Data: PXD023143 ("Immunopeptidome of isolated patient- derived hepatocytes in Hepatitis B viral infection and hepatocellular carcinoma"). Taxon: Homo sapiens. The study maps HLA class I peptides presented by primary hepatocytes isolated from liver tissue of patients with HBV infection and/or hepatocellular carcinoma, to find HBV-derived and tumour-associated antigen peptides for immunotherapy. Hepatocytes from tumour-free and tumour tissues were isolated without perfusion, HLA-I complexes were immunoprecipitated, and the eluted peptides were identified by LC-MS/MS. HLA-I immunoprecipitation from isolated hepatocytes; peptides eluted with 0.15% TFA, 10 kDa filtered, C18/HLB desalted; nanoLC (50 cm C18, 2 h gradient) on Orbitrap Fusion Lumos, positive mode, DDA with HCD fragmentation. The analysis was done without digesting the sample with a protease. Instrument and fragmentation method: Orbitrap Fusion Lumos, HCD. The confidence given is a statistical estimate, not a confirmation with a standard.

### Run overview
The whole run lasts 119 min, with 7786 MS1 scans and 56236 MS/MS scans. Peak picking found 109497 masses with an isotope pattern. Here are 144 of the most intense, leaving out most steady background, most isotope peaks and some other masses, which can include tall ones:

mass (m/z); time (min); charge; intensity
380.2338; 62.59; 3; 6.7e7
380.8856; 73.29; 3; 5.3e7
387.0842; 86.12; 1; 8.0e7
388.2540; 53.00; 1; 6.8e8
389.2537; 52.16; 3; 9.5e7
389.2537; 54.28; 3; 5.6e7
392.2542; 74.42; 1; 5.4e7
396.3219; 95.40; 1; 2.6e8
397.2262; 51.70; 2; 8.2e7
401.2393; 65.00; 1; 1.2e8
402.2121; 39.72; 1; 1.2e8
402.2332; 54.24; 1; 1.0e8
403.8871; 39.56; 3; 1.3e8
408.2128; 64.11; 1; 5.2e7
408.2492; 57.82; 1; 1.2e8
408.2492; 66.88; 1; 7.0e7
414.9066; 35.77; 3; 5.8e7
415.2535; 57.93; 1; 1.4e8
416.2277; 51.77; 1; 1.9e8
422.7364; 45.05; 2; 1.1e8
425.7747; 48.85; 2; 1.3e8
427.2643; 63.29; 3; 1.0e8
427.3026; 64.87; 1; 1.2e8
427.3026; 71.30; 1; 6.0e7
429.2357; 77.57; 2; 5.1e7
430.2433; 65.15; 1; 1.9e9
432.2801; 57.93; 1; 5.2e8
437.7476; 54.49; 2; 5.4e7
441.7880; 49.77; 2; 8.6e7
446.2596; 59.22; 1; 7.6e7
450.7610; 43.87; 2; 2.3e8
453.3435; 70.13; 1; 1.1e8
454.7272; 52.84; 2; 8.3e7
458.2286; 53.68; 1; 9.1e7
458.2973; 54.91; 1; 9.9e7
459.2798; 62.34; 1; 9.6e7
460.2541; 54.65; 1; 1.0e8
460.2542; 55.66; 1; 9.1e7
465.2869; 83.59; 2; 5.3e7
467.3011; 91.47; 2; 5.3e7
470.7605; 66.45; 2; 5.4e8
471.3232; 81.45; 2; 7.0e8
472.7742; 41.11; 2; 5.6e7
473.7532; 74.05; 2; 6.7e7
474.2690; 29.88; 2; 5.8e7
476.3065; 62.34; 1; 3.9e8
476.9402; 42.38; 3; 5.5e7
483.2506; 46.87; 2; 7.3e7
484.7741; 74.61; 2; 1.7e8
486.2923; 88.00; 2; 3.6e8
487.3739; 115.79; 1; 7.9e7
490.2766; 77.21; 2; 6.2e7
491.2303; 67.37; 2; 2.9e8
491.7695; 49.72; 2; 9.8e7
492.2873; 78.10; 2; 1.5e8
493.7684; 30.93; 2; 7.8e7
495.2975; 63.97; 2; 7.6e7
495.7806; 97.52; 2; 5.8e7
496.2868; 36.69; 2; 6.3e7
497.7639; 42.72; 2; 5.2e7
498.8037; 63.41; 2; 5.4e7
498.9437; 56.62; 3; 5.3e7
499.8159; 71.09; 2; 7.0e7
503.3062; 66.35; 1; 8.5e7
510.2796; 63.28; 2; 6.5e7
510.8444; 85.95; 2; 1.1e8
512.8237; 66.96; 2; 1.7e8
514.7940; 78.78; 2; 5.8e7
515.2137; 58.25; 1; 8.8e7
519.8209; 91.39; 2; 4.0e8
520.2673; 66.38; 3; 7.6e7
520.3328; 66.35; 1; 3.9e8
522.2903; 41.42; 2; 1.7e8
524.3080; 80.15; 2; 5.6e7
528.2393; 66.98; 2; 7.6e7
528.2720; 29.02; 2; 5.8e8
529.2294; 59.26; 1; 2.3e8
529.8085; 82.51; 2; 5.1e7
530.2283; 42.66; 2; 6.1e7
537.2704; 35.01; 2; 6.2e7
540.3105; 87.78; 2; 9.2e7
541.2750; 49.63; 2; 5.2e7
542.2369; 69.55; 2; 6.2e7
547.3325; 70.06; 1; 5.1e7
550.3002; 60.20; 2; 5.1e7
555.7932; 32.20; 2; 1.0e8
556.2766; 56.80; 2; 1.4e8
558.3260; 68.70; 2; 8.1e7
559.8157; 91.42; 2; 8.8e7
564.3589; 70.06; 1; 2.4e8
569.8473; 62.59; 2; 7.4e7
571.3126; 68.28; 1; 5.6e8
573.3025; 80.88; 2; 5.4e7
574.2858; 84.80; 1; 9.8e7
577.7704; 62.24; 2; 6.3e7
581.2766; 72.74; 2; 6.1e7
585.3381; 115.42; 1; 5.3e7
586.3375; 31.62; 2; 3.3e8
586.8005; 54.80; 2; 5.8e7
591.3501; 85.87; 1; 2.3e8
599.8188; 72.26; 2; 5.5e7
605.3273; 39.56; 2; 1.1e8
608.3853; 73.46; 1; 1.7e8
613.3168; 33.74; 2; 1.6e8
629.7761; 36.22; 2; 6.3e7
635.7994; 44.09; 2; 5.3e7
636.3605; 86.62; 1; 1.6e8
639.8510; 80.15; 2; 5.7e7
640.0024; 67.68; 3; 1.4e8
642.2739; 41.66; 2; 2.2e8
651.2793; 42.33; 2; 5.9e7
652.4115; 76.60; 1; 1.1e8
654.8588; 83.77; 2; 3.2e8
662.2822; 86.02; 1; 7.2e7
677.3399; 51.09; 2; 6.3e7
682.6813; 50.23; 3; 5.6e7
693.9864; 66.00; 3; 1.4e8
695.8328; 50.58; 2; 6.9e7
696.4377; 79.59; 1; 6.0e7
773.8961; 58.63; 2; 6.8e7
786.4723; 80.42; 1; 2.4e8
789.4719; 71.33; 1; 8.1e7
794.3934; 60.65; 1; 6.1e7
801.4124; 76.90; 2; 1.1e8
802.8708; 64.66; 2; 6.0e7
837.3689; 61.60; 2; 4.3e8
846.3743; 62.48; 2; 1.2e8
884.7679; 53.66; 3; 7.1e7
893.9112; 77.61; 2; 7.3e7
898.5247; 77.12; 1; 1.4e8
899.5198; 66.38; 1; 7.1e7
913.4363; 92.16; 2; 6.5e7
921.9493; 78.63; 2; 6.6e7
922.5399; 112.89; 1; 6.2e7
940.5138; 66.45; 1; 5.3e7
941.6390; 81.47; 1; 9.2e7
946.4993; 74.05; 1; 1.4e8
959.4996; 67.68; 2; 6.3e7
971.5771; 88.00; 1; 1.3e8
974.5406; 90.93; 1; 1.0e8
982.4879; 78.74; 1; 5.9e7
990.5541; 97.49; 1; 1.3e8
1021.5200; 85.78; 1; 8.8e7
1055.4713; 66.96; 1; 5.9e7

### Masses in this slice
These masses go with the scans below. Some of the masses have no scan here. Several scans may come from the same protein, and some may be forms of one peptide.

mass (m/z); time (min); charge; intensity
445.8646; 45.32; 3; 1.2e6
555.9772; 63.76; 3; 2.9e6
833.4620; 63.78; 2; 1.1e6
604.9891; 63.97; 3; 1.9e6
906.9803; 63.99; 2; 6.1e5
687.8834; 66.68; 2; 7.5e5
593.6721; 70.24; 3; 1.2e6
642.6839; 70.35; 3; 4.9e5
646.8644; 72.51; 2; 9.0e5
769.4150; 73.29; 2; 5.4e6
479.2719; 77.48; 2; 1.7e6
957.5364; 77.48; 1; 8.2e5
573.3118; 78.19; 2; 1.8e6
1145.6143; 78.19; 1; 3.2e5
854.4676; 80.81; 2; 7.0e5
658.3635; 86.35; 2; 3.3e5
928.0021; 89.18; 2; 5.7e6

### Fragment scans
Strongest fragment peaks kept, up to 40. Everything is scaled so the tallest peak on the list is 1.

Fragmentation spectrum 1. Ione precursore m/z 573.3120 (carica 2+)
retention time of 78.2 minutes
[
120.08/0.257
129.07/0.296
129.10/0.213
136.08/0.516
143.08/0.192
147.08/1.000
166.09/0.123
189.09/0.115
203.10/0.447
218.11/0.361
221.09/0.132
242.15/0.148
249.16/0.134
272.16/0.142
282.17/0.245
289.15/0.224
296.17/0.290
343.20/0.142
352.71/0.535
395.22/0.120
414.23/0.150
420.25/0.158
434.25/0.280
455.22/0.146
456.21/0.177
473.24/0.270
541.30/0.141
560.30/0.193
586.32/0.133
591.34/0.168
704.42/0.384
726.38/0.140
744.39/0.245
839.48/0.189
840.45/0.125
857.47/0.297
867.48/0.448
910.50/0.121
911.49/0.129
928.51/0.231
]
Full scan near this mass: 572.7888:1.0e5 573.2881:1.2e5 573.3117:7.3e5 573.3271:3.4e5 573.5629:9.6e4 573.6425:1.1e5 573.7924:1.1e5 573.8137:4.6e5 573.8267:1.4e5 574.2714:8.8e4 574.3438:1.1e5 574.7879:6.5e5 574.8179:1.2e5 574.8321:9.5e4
Putative peptide: STGNLITGLAAGA, probability 99%
From: Carbamoyl-phosphate synthase [ammonia], mitochondrial (CPS1, P31327)
Fragment ions: 147.08 [y2]; 218.11 [y3]; 289.15 [y4]; 560.30 [y7]; 189.09 [b2]; 473.24 [b5]; 586.32 [b6]; 744.39 [b8]; 857.47 [b9]; 928.51 [b10]; 129.07 [y2-H2O]; 455.22 [b5-H2O]; 456.21 [b5-NH3]; 726.38 [b8-H2O]; 840.45 [b9-NH3]; 910.50 [b10-H2O]; 911.49 [b10-NH3]; 143.08 [AA internal]; 242.15 [GLA internal]; 272.16 [ITG internal]; 343.20 [TGLA internal]

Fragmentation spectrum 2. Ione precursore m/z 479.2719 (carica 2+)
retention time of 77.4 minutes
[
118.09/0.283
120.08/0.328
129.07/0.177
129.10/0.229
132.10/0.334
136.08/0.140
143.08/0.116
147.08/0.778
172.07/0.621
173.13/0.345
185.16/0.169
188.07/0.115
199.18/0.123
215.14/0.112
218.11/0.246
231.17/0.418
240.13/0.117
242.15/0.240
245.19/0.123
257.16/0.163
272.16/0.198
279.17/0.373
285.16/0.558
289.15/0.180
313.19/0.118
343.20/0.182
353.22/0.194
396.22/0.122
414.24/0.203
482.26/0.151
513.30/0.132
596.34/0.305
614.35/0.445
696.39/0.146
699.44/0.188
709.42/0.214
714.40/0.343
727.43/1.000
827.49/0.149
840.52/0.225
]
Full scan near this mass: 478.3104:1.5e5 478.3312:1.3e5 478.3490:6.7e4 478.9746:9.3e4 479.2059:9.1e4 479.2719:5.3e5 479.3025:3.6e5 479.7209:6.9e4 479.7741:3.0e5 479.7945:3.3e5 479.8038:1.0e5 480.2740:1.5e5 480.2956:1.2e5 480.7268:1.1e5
Relative to scan 1, this peptide measures about 188.08 Da lighter. The peaks in common include scan 1's y2, y3 and y4. Moved by the same mass: that scan's b5 to 285.16 (b3 here).
Putative peptide: GNLITGLAAGA, probability 95%
From: Carbamoyl-phosphate synthase [ammonia], mitochondrial (CPS1, P31327)
Fragment ions: 147.08 [y2]; 218.11 [y3]; 289.15 [y4]; 172.07 [b2]; 285.16 [b3]; 129.07 [y2-H2O]; 482.26 [b5-NH3]; 257.16 [a3]; 242.15 [GLA internal]; 272.16 [ITG internal]; 313.19 [GLAA internal]; 343.20 [TGLA internal]

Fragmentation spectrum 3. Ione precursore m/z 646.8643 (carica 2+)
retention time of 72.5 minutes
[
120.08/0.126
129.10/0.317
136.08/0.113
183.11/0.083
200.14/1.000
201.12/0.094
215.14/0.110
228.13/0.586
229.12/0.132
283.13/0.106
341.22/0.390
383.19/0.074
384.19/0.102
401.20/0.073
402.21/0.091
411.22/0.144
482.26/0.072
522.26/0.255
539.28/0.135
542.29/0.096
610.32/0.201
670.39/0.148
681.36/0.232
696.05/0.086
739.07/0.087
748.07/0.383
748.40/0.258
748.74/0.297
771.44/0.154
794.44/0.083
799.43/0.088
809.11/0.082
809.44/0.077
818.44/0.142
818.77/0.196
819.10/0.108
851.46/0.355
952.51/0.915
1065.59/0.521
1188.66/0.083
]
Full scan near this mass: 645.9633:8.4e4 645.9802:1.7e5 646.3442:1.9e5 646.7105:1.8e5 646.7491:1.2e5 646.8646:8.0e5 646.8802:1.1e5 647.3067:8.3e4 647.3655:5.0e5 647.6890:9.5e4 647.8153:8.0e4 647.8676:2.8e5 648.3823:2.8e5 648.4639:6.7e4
Putative peptide: NLITGLAAGAKTY, probability 99%
From: Carbamoyl-phosphate synthase [ammonia], mitochondrial (CPS1, P31327)
Fragment ions: 283.13 [y2]; 411.22 [y3]; 482.26 [y4]; 539.28 [y5]; 610.32 [y6]; 681.36 [y7]; 794.44 [y8]; 851.46 [y9]; 952.51 [y10]; 1065.59 [y11]; 228.13 [b2]; 341.22 [b3]; 522.26 [y5-NH3]; 200.14 [a2]; 215.14 [IT internal]; 136.08 [Imm-Y]

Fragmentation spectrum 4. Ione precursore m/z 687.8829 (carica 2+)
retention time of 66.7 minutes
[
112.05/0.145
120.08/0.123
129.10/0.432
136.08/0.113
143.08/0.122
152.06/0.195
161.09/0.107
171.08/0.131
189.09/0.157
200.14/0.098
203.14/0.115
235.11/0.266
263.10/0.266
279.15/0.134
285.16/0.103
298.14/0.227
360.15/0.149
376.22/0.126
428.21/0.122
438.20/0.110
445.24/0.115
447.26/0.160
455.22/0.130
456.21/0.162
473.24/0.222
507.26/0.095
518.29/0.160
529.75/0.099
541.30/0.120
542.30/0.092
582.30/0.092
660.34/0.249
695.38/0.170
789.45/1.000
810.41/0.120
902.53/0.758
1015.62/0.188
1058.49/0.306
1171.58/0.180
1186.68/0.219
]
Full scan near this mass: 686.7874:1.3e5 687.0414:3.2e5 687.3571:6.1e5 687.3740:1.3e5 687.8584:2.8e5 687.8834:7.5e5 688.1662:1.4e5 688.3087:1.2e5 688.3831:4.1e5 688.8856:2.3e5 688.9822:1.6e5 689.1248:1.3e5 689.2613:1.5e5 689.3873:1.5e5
Relative to scan 1, the neutral mass is about 229.14 Da heavier. Shared peaks include scan 1's b2 and b5. Shifted by that mass: that scan's y2 to 376.22 (y4 here), y3 to 447.26 (y5 here), y4 to 518.29 (y6 here), y7 to 789.45 (y9 here).
Putative peptide: STGNLITGLAAGAKT, probability 99%
From: Carbamoyl-phosphate synthase [ammonia], mitochondrial (CPS1, P31327)
Fragment ions: 376.22 [y4]; 447.26 [y5]; 518.29 [y6]; 789.45 [y9]; 902.53 [y10]; 1015.62 [y11]; 1186.68 [y13]; 189.09 [b2]; 360.15 [b4]; 473.24 [b5]; 171.08 [b2-H2O]; 455.22 [b5-H2O]; 456.21 [b5-NH3]; 161.09 [a2]; 445.24 [a5]; 143.08 [AA internal]; 200.14 [AK internal]; 285.16 [GNL internal]

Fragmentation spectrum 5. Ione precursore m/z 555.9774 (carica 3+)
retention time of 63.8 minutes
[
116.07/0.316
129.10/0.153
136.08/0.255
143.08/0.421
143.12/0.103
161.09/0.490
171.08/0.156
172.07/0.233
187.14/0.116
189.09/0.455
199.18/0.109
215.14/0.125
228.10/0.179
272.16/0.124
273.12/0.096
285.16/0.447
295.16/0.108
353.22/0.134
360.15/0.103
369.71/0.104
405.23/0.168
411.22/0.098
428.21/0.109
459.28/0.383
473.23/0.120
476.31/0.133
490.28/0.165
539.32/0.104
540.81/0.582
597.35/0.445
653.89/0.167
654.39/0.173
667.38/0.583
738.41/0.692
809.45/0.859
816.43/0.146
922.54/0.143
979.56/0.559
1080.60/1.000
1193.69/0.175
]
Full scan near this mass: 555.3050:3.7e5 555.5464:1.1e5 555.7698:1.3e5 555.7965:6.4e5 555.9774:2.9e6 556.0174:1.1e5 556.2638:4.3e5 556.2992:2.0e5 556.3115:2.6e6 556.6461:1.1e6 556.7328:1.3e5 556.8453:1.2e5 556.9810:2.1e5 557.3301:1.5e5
Against scan 4, this peptide measures about 291.16 Da heavier. Recurring here: that scan's b2, b4 and b5. Shifted by that mass: that scan's y4 to 667.38 (y6 here), y5 to 738.41 (y7 here), y6 to 809.45 (y8 here), y9 to 1080.60 (y11 here), y10 to 1193.69 (y12 here).
Putative peptide: STGNLITGLAAGAKTYK, probability 99%
From: Carbamoyl-phosphate synthase [ammonia], mitochondrial (CPS1, P31327)
Fragment ions: 411.22 [y3]; 539.32 [y4]; 667.38 [y6]; 738.41 [y7]; 369.71 [y7²⁺]; 809.45 [y8]; 405.23 [y8²⁺]; 922.54 [y9]; 979.56 [y10]; 490.28 [y10²⁺]; 1080.60 [y11]; 540.81 [y11²⁺]; 1193.69 [y12]; 597.35 [y12²⁺]; 653.89 [y13²⁺]; 189.09 [b2]; 360.15 [b4]; 473.23 [b5]; 129.10 [y1-H2O]; 171.08 [b2-H2O]; 228.10 [b3-H2O]; 161.09 [a2]; 143.08 [AA internal]; 172.07 [GN internal]; 187.14 [IT-CO internal]; 215.14 [IT internal]; 272.16 [ITG internal]; 273.12 [TGN internal]; 285.16 [GNL internal]; 136.08 [Imm-Y]; 654.39 [y13²⁺+i]

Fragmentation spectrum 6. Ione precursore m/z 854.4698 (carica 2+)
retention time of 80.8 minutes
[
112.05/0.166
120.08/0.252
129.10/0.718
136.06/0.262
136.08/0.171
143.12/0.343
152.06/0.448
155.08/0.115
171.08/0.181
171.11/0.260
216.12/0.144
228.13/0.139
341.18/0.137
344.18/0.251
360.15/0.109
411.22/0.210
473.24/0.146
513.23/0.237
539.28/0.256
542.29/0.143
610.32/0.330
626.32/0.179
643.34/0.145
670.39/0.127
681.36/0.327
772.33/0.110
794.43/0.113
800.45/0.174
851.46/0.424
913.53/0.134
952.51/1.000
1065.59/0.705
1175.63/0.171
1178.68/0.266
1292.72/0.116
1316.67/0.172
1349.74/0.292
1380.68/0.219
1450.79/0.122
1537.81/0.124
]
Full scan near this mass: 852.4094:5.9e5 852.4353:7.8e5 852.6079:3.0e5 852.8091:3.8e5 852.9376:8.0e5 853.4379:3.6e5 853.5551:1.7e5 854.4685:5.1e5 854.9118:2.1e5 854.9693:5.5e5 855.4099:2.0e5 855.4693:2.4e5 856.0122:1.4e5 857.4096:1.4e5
Against scan 3, the neutral mass is about 415.21 Da heavier. Shared peaks include scan 3's y3, y5, y6, y7, y8, y9, y10 and y11. Shifted by that mass: scan 3's b2 to 643.34 (b7 here).
Putative peptide: GISTGNLITGLAAGAKTY, probability 99%
From: Carbamoyl-phosphate synthase [ammonia], mitochondrial (CPS1, P31327)
Fragment ions: 411.22 [y3]; 539.28 [y5]; 610.32 [y6]; 681.36 [y7]; 794.43 [y8]; 851.46 [y9]; 952.51 [y10]; 1065.59 [y11]; 1178.68 [y12]; 1292.72 [y13]; 1349.74 [y14]; 1450.79 [y15]; 1537.81 [y16]; 171.11 [b2]; 643.34 [b7]; 341.18 [b4-H2O]; 513.23 [b6-NH3]; 626.32 [b7-NH3]; 143.12 [a2]; 228.13 [NL internal]; 360.15 [STGN internal]; 136.08 [Imm-Y]

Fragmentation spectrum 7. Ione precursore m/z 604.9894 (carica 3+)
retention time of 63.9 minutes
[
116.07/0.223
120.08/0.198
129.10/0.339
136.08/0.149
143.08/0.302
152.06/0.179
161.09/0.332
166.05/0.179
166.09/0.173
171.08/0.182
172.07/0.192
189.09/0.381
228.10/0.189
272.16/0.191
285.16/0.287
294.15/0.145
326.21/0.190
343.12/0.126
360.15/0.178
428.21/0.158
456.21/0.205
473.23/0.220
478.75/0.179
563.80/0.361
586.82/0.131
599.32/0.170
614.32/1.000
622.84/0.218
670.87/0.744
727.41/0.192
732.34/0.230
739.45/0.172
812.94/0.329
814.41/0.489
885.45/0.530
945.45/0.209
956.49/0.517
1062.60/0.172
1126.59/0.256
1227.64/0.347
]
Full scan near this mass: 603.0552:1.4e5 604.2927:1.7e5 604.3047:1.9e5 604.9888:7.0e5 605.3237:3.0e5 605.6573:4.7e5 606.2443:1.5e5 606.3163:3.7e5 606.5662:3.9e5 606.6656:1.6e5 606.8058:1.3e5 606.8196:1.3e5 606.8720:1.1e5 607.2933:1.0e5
Against scan 5, the neutral mass is about 147.04 Da heavier. Shared peaks include scan 5's b2, b4 and b5. Shifted by that mass, divided by the ion's charge: scan 5's y6 to 814.41 (y7 here), y7 to 885.45 (y8 here), y8 to 956.49 (y9 here), y8²⁺ to 478.75 (y9²⁺ here), y10 to 1126.59 (y11 here).
Putative peptide: STGNLITGLAAGAKTYKM[Oxidation], probability 99%
From: Carbamoyl-phosphate synthase [ammonia], mitochondrial (CPS1, P31327)
Fragment ions: 166.05 [y1]; 294.15 [y2]; 814.41 [y7]; 885.45 [y8]; 956.49 [y9]; 478.75 [y9²⁺]; 1126.59 [y11]; 563.80 [y11²⁺]; 1227.64 [y12]; 614.32 [y12²⁺]; 670.87 [y13²⁺]; 727.41 [y14²⁺]; 812.94 [y16²⁺]; 189.09 [b2]; 360.15 [b4]; 473.23 [b5]; 1062.60 [y11-CH4SO]; 171.08 [b2-H2O]; 228.10 [b3-H2O]; 343.12 [b4-NH3]; 456.21 [b5-NH3]; 161.09 [a2]; 143.08 [AA internal]; 172.07 [GN internal]; 272.16 [ITG internal]; 285.16 [GNL internal]; 136.08 [Imm-Y]

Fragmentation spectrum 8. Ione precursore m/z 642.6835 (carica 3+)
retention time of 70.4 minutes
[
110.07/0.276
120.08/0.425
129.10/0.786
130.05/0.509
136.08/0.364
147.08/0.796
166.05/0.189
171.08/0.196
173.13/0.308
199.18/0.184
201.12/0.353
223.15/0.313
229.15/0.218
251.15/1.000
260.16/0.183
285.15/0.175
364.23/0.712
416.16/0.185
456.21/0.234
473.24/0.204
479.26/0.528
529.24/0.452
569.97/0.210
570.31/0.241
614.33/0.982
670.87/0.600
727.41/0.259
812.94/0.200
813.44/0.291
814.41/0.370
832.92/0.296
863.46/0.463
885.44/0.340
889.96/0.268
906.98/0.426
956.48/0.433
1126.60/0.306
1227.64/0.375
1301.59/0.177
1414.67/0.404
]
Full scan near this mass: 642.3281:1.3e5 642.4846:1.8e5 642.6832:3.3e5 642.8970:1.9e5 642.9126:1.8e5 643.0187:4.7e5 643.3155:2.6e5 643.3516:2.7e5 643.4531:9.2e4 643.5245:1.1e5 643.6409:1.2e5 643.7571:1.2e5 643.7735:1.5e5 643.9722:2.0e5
Compared with scan 7, this peptide measures about 113.08 Da heavier. Recurring here: scan 7's y8, y9, y11, y12, y12²⁺, y13²⁺, y14²⁺ and y16²⁺. Moved by the same mass: scan 7's b4 to 473.24 (b5 here).
Putative peptide: ISTGNLITGLAAGAKTYKM[Oxidation], probability 99%
From: Carbamoyl-phosphate synthase [ammonia], mitochondrial (CPS1, P31327)
Fragment ions: 166.05 [y1]; 814.41 [y7]; 885.44 [y8]; 956.48 [y9]; 1126.60 [y11]; 1227.64 [y12]; 614.33 [y12²⁺]; 670.87 [y13²⁺]; 727.41 [y14²⁺]; 812.94 [y16²⁺]; 863.46 [y17²⁺]; 906.98 [y18²⁺]; 201.12 [b2]; 473.24 [b5]; 456.21 [b5-NH3]; 173.13 [a2]; 285.15 [GNL internal]; 136.08 [Imm-Y]; 813.44 [y16²⁺+i]

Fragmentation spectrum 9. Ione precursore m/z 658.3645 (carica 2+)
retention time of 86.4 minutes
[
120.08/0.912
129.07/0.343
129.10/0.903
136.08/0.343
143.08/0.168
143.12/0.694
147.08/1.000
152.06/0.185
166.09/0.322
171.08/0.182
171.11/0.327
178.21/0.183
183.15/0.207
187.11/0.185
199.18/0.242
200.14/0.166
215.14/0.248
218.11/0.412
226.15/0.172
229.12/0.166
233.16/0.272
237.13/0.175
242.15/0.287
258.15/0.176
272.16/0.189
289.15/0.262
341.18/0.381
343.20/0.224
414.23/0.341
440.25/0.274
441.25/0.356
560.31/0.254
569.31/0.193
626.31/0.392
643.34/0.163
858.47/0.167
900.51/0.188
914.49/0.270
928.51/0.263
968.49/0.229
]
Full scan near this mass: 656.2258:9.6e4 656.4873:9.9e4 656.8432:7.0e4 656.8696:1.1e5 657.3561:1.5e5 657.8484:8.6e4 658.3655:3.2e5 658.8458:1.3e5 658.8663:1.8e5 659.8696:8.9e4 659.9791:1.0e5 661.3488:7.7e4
Relative to scan 1, this peptide measures about 170.11 Da heavier. Recurring here: scan 1's y2, y3, y4 and y7. Moved by the same mass: scan 1's b5 to 643.34 (b7 here), b8 to 914.49 (b10 here).
Putative peptide: GISTGNLITGLAAGA, probability 99%
From: Carbamoyl-phosphate synthase [ammonia], mitochondrial (CPS1, P31327)
Fragment ions: 147.08 [y2]; 218.11 [y3]; 289.15 [y4]; 560.31 [y7]; 900.51 [y10]; 171.11 [b2]; 258.15 [b3]; 643.34 [b7]; 914.49 [b10]; 129.07 [y2-H2O]; 341.18 [b4-H2O]; 626.31 [b7-NH3]; 143.12 [a2]; 242.15 [GLA internal]; 272.16 [ITG internal]; 343.20 [TGLA internal]

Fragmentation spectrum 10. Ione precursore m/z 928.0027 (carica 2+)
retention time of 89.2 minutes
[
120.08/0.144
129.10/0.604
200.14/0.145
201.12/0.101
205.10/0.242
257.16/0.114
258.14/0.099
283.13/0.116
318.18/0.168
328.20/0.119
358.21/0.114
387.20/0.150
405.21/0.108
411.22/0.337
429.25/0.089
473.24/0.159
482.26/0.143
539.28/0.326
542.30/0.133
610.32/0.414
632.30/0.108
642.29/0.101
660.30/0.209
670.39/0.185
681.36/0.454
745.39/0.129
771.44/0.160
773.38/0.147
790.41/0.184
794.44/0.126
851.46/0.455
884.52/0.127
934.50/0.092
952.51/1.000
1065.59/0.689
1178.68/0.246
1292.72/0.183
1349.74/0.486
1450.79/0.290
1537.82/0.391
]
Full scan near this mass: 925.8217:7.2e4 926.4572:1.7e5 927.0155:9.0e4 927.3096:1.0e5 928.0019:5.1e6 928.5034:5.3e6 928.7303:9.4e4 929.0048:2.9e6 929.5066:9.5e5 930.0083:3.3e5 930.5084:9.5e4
Against scan 6, this peptide measures about 147.07 Da heavier. The peaks in common include scan 6's y9, y10, y11, y12, y13, y14, y15 and y16. Moved by the same mass: that scan's b2 to 318.18 (b3 here), b7 to 790.41 (b8 here).
Putative peptide: FGISTGNLITGLAAGAKTY, probability 99%
From: Carbamoyl-phosphate synthase [ammonia], mitochondrial (CPS1, P31327)
Fragment ions: 283.13 [y2]; 411.22 [y3]; 482.26 [y4]; 539.28 [y5]; 610.32 [y6]; 681.36 [y7]; 794.44 [y8]; 851.46 [y9]; 952.51 [y10]; 1065.59 [y11]; 1178.68 [y12]; 1292.72 [y13]; 1349.74 [y14]; 1450.79 [y15]; 1537.82 [y16]; 205.10 [b2]; 318.18 [b3]; 405.21 [b4]; 790.41 [b8]; 934.50 [y10-H2O]; 387.20 [b4-H2O]; 660.30 [b7-NH3]; 773.38 [b8-NH3]; 200.14 [AK internal]; 201.12 [IS internal]; 257.16 [GAK internal]; 258.14 [GIS internal]; 328.20 [AGAK internal]; 358.21 [GAKT internal]; 120.08 [Imm-F]

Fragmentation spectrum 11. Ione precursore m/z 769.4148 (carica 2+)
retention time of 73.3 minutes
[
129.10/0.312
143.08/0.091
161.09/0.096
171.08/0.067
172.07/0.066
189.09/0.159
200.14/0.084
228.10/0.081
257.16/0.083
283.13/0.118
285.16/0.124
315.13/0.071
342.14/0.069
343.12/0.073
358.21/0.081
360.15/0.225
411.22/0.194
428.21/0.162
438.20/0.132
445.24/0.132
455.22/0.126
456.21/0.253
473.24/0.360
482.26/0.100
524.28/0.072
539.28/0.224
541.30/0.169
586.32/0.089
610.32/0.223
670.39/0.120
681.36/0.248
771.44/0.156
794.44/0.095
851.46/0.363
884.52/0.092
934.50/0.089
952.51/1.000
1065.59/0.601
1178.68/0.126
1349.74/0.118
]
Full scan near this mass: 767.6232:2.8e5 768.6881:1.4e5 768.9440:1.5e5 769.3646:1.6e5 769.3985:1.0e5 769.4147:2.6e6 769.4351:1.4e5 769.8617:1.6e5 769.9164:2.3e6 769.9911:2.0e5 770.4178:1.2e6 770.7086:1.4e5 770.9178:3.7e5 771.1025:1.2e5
Compared with scan 5, this peptide measures about 128.10 Da lighter. Recurring here: scan 5's b2, b4 and b5. Shifted by that mass: scan 5's y3 to 283.13 (y2 here), y4 to 411.22 (y3 here), y6 to 539.28 (y5 here), y7 to 610.32 (y6 here), y8 to 681.36 (y7 here).
Putative peptide: STGNLITGLAAGAKTY, probability 99%
From: Carbamoyl-phosphate synthase [ammonia], mitochondrial (CPS1, P31327)
Fragment ions: 283.13 [y2]; 411.22 [y3]; 482.26 [y4]; 539.28 [y5]; 610.32 [y6]; 681.36 [y7]; 794.44 [y8]; 851.46 [y9]; 952.51 [y10]; 1065.59 [y11]; 1178.68 [y12]; 1349.74 [y14]; 189.09 [b2]; 360.15 [b4]; 473.24 [b5]; 586.32 [b6]; 934.50 [y10-H2O]; 171.08 [b2-H2O]; 228.10 [b3-H2O]; 342.14 [b4-H2O]; 343.12 [b4-NH3]; 455.22 [b5-H2O]; 456.21 [b5-NH3]; 161.09 [a2]; 445.24 [a5]; 143.08 [AA internal]; 172.07 [GN internal]; 200.14 [AK internal]; 257.16 [GAK internal]; 285.16 [GNL internal]; 358.21 [GAKT internal]

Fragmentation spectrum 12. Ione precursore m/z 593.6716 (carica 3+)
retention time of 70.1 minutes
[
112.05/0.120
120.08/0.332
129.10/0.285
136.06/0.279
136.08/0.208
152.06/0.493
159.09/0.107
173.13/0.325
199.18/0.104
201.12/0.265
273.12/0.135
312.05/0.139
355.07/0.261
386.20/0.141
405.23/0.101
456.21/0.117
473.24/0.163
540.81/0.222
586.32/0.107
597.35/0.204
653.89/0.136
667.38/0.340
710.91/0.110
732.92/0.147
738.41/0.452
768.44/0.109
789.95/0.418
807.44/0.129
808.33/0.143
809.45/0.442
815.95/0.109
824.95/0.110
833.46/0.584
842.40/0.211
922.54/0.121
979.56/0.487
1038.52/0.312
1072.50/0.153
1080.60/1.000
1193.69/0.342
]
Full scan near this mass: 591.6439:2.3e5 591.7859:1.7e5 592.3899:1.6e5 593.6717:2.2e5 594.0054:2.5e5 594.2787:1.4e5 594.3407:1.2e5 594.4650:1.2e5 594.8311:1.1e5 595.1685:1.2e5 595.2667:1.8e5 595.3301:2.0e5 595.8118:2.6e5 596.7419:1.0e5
Against scan 5, this peptide measures about 113.08 Da heavier. The peaks in common include that scan's y8²⁺, y9, y10, y11, y11²⁺, y12, y12²⁺ and y13²⁺. Moved by the same mass: scan 5's b4 to 473.24 (b5 here), b5 to 586.32 (b6 here).
Putative peptide: ISTGNLITGLAAGAKTYK, probability 99%
From: Carbamoyl-phosphate synthase [ammonia], mitochondrial (CPS1, P31327)
Fragment ions: 667.38 [y6]; 738.41 [y7]; 809.45 [y8]; 405.23 [y8²⁺]; 922.54 [y9]; 979.56 [y10]; 1080.60 [y11]; 540.81 [y11²⁺]; 1193.69 [y12]; 597.35 [y12²⁺]; 653.89 [y13²⁺]; 710.91 [y14²⁺]; 789.95 [y16²⁺]; 833.46 [y17²⁺]; 201.12 [b2]; 473.24 [b5]; 586.32 [b6]; 129.10 [y1-H2O]; 824.95 [y17-NH3²⁺]; 456.21 [b5-NH3]; 173.13 [a2]; 273.12 [TGN internal]; 386.20 [TGNL internal]; 136.08 [Imm-Y]

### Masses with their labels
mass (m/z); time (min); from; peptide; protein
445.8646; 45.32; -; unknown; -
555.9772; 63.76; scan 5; STGNLITGLAAGAKTYK; CPS1
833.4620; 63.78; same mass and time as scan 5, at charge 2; STGNLITGLAAGAKTYK; CPS1
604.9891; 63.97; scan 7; STGNLITGLAAGAKTYKM[Oxidation]; CPS1
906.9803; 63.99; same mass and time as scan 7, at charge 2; STGNLITGLAAGAKTYKM[Oxidation]; CPS1
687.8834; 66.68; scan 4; STGNLITGLAAGAKT; CPS1
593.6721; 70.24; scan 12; ISTGNLITGLAAGAKTYK; CPS1
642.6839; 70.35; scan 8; ISTGNLITGLAAGAKTYKM[Oxidation]; CPS1
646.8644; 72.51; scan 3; NLITGLAAGAKTY; CPS1
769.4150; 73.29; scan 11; STGNLITGLAAGAKTY; CPS1
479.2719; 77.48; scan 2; GNLITGLAAGA; CPS1
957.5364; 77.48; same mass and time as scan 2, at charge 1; GNLITGLAAGA; CPS1
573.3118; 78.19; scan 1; STGNLITGLAAGA; CPS1
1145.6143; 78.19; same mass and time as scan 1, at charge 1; STGNLITGLAAGA; CPS1
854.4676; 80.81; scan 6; GISTGNLITGLAAGAKTY; CPS1
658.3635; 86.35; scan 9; GISTGNLITGLAAGA; CPS1
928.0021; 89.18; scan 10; FGISTGNLITGLAAGAKTY; CPS1

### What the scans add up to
- Scans 1, 2, 3, 4, 5, 6, 7, 8, 9, 10, 11 and 12: 12 peptides of Carbamoyl-phosphate synthase [ammonia], mitochondrial (CPS1, P31327). These scans cover residues 291-311 of its 1500 residues.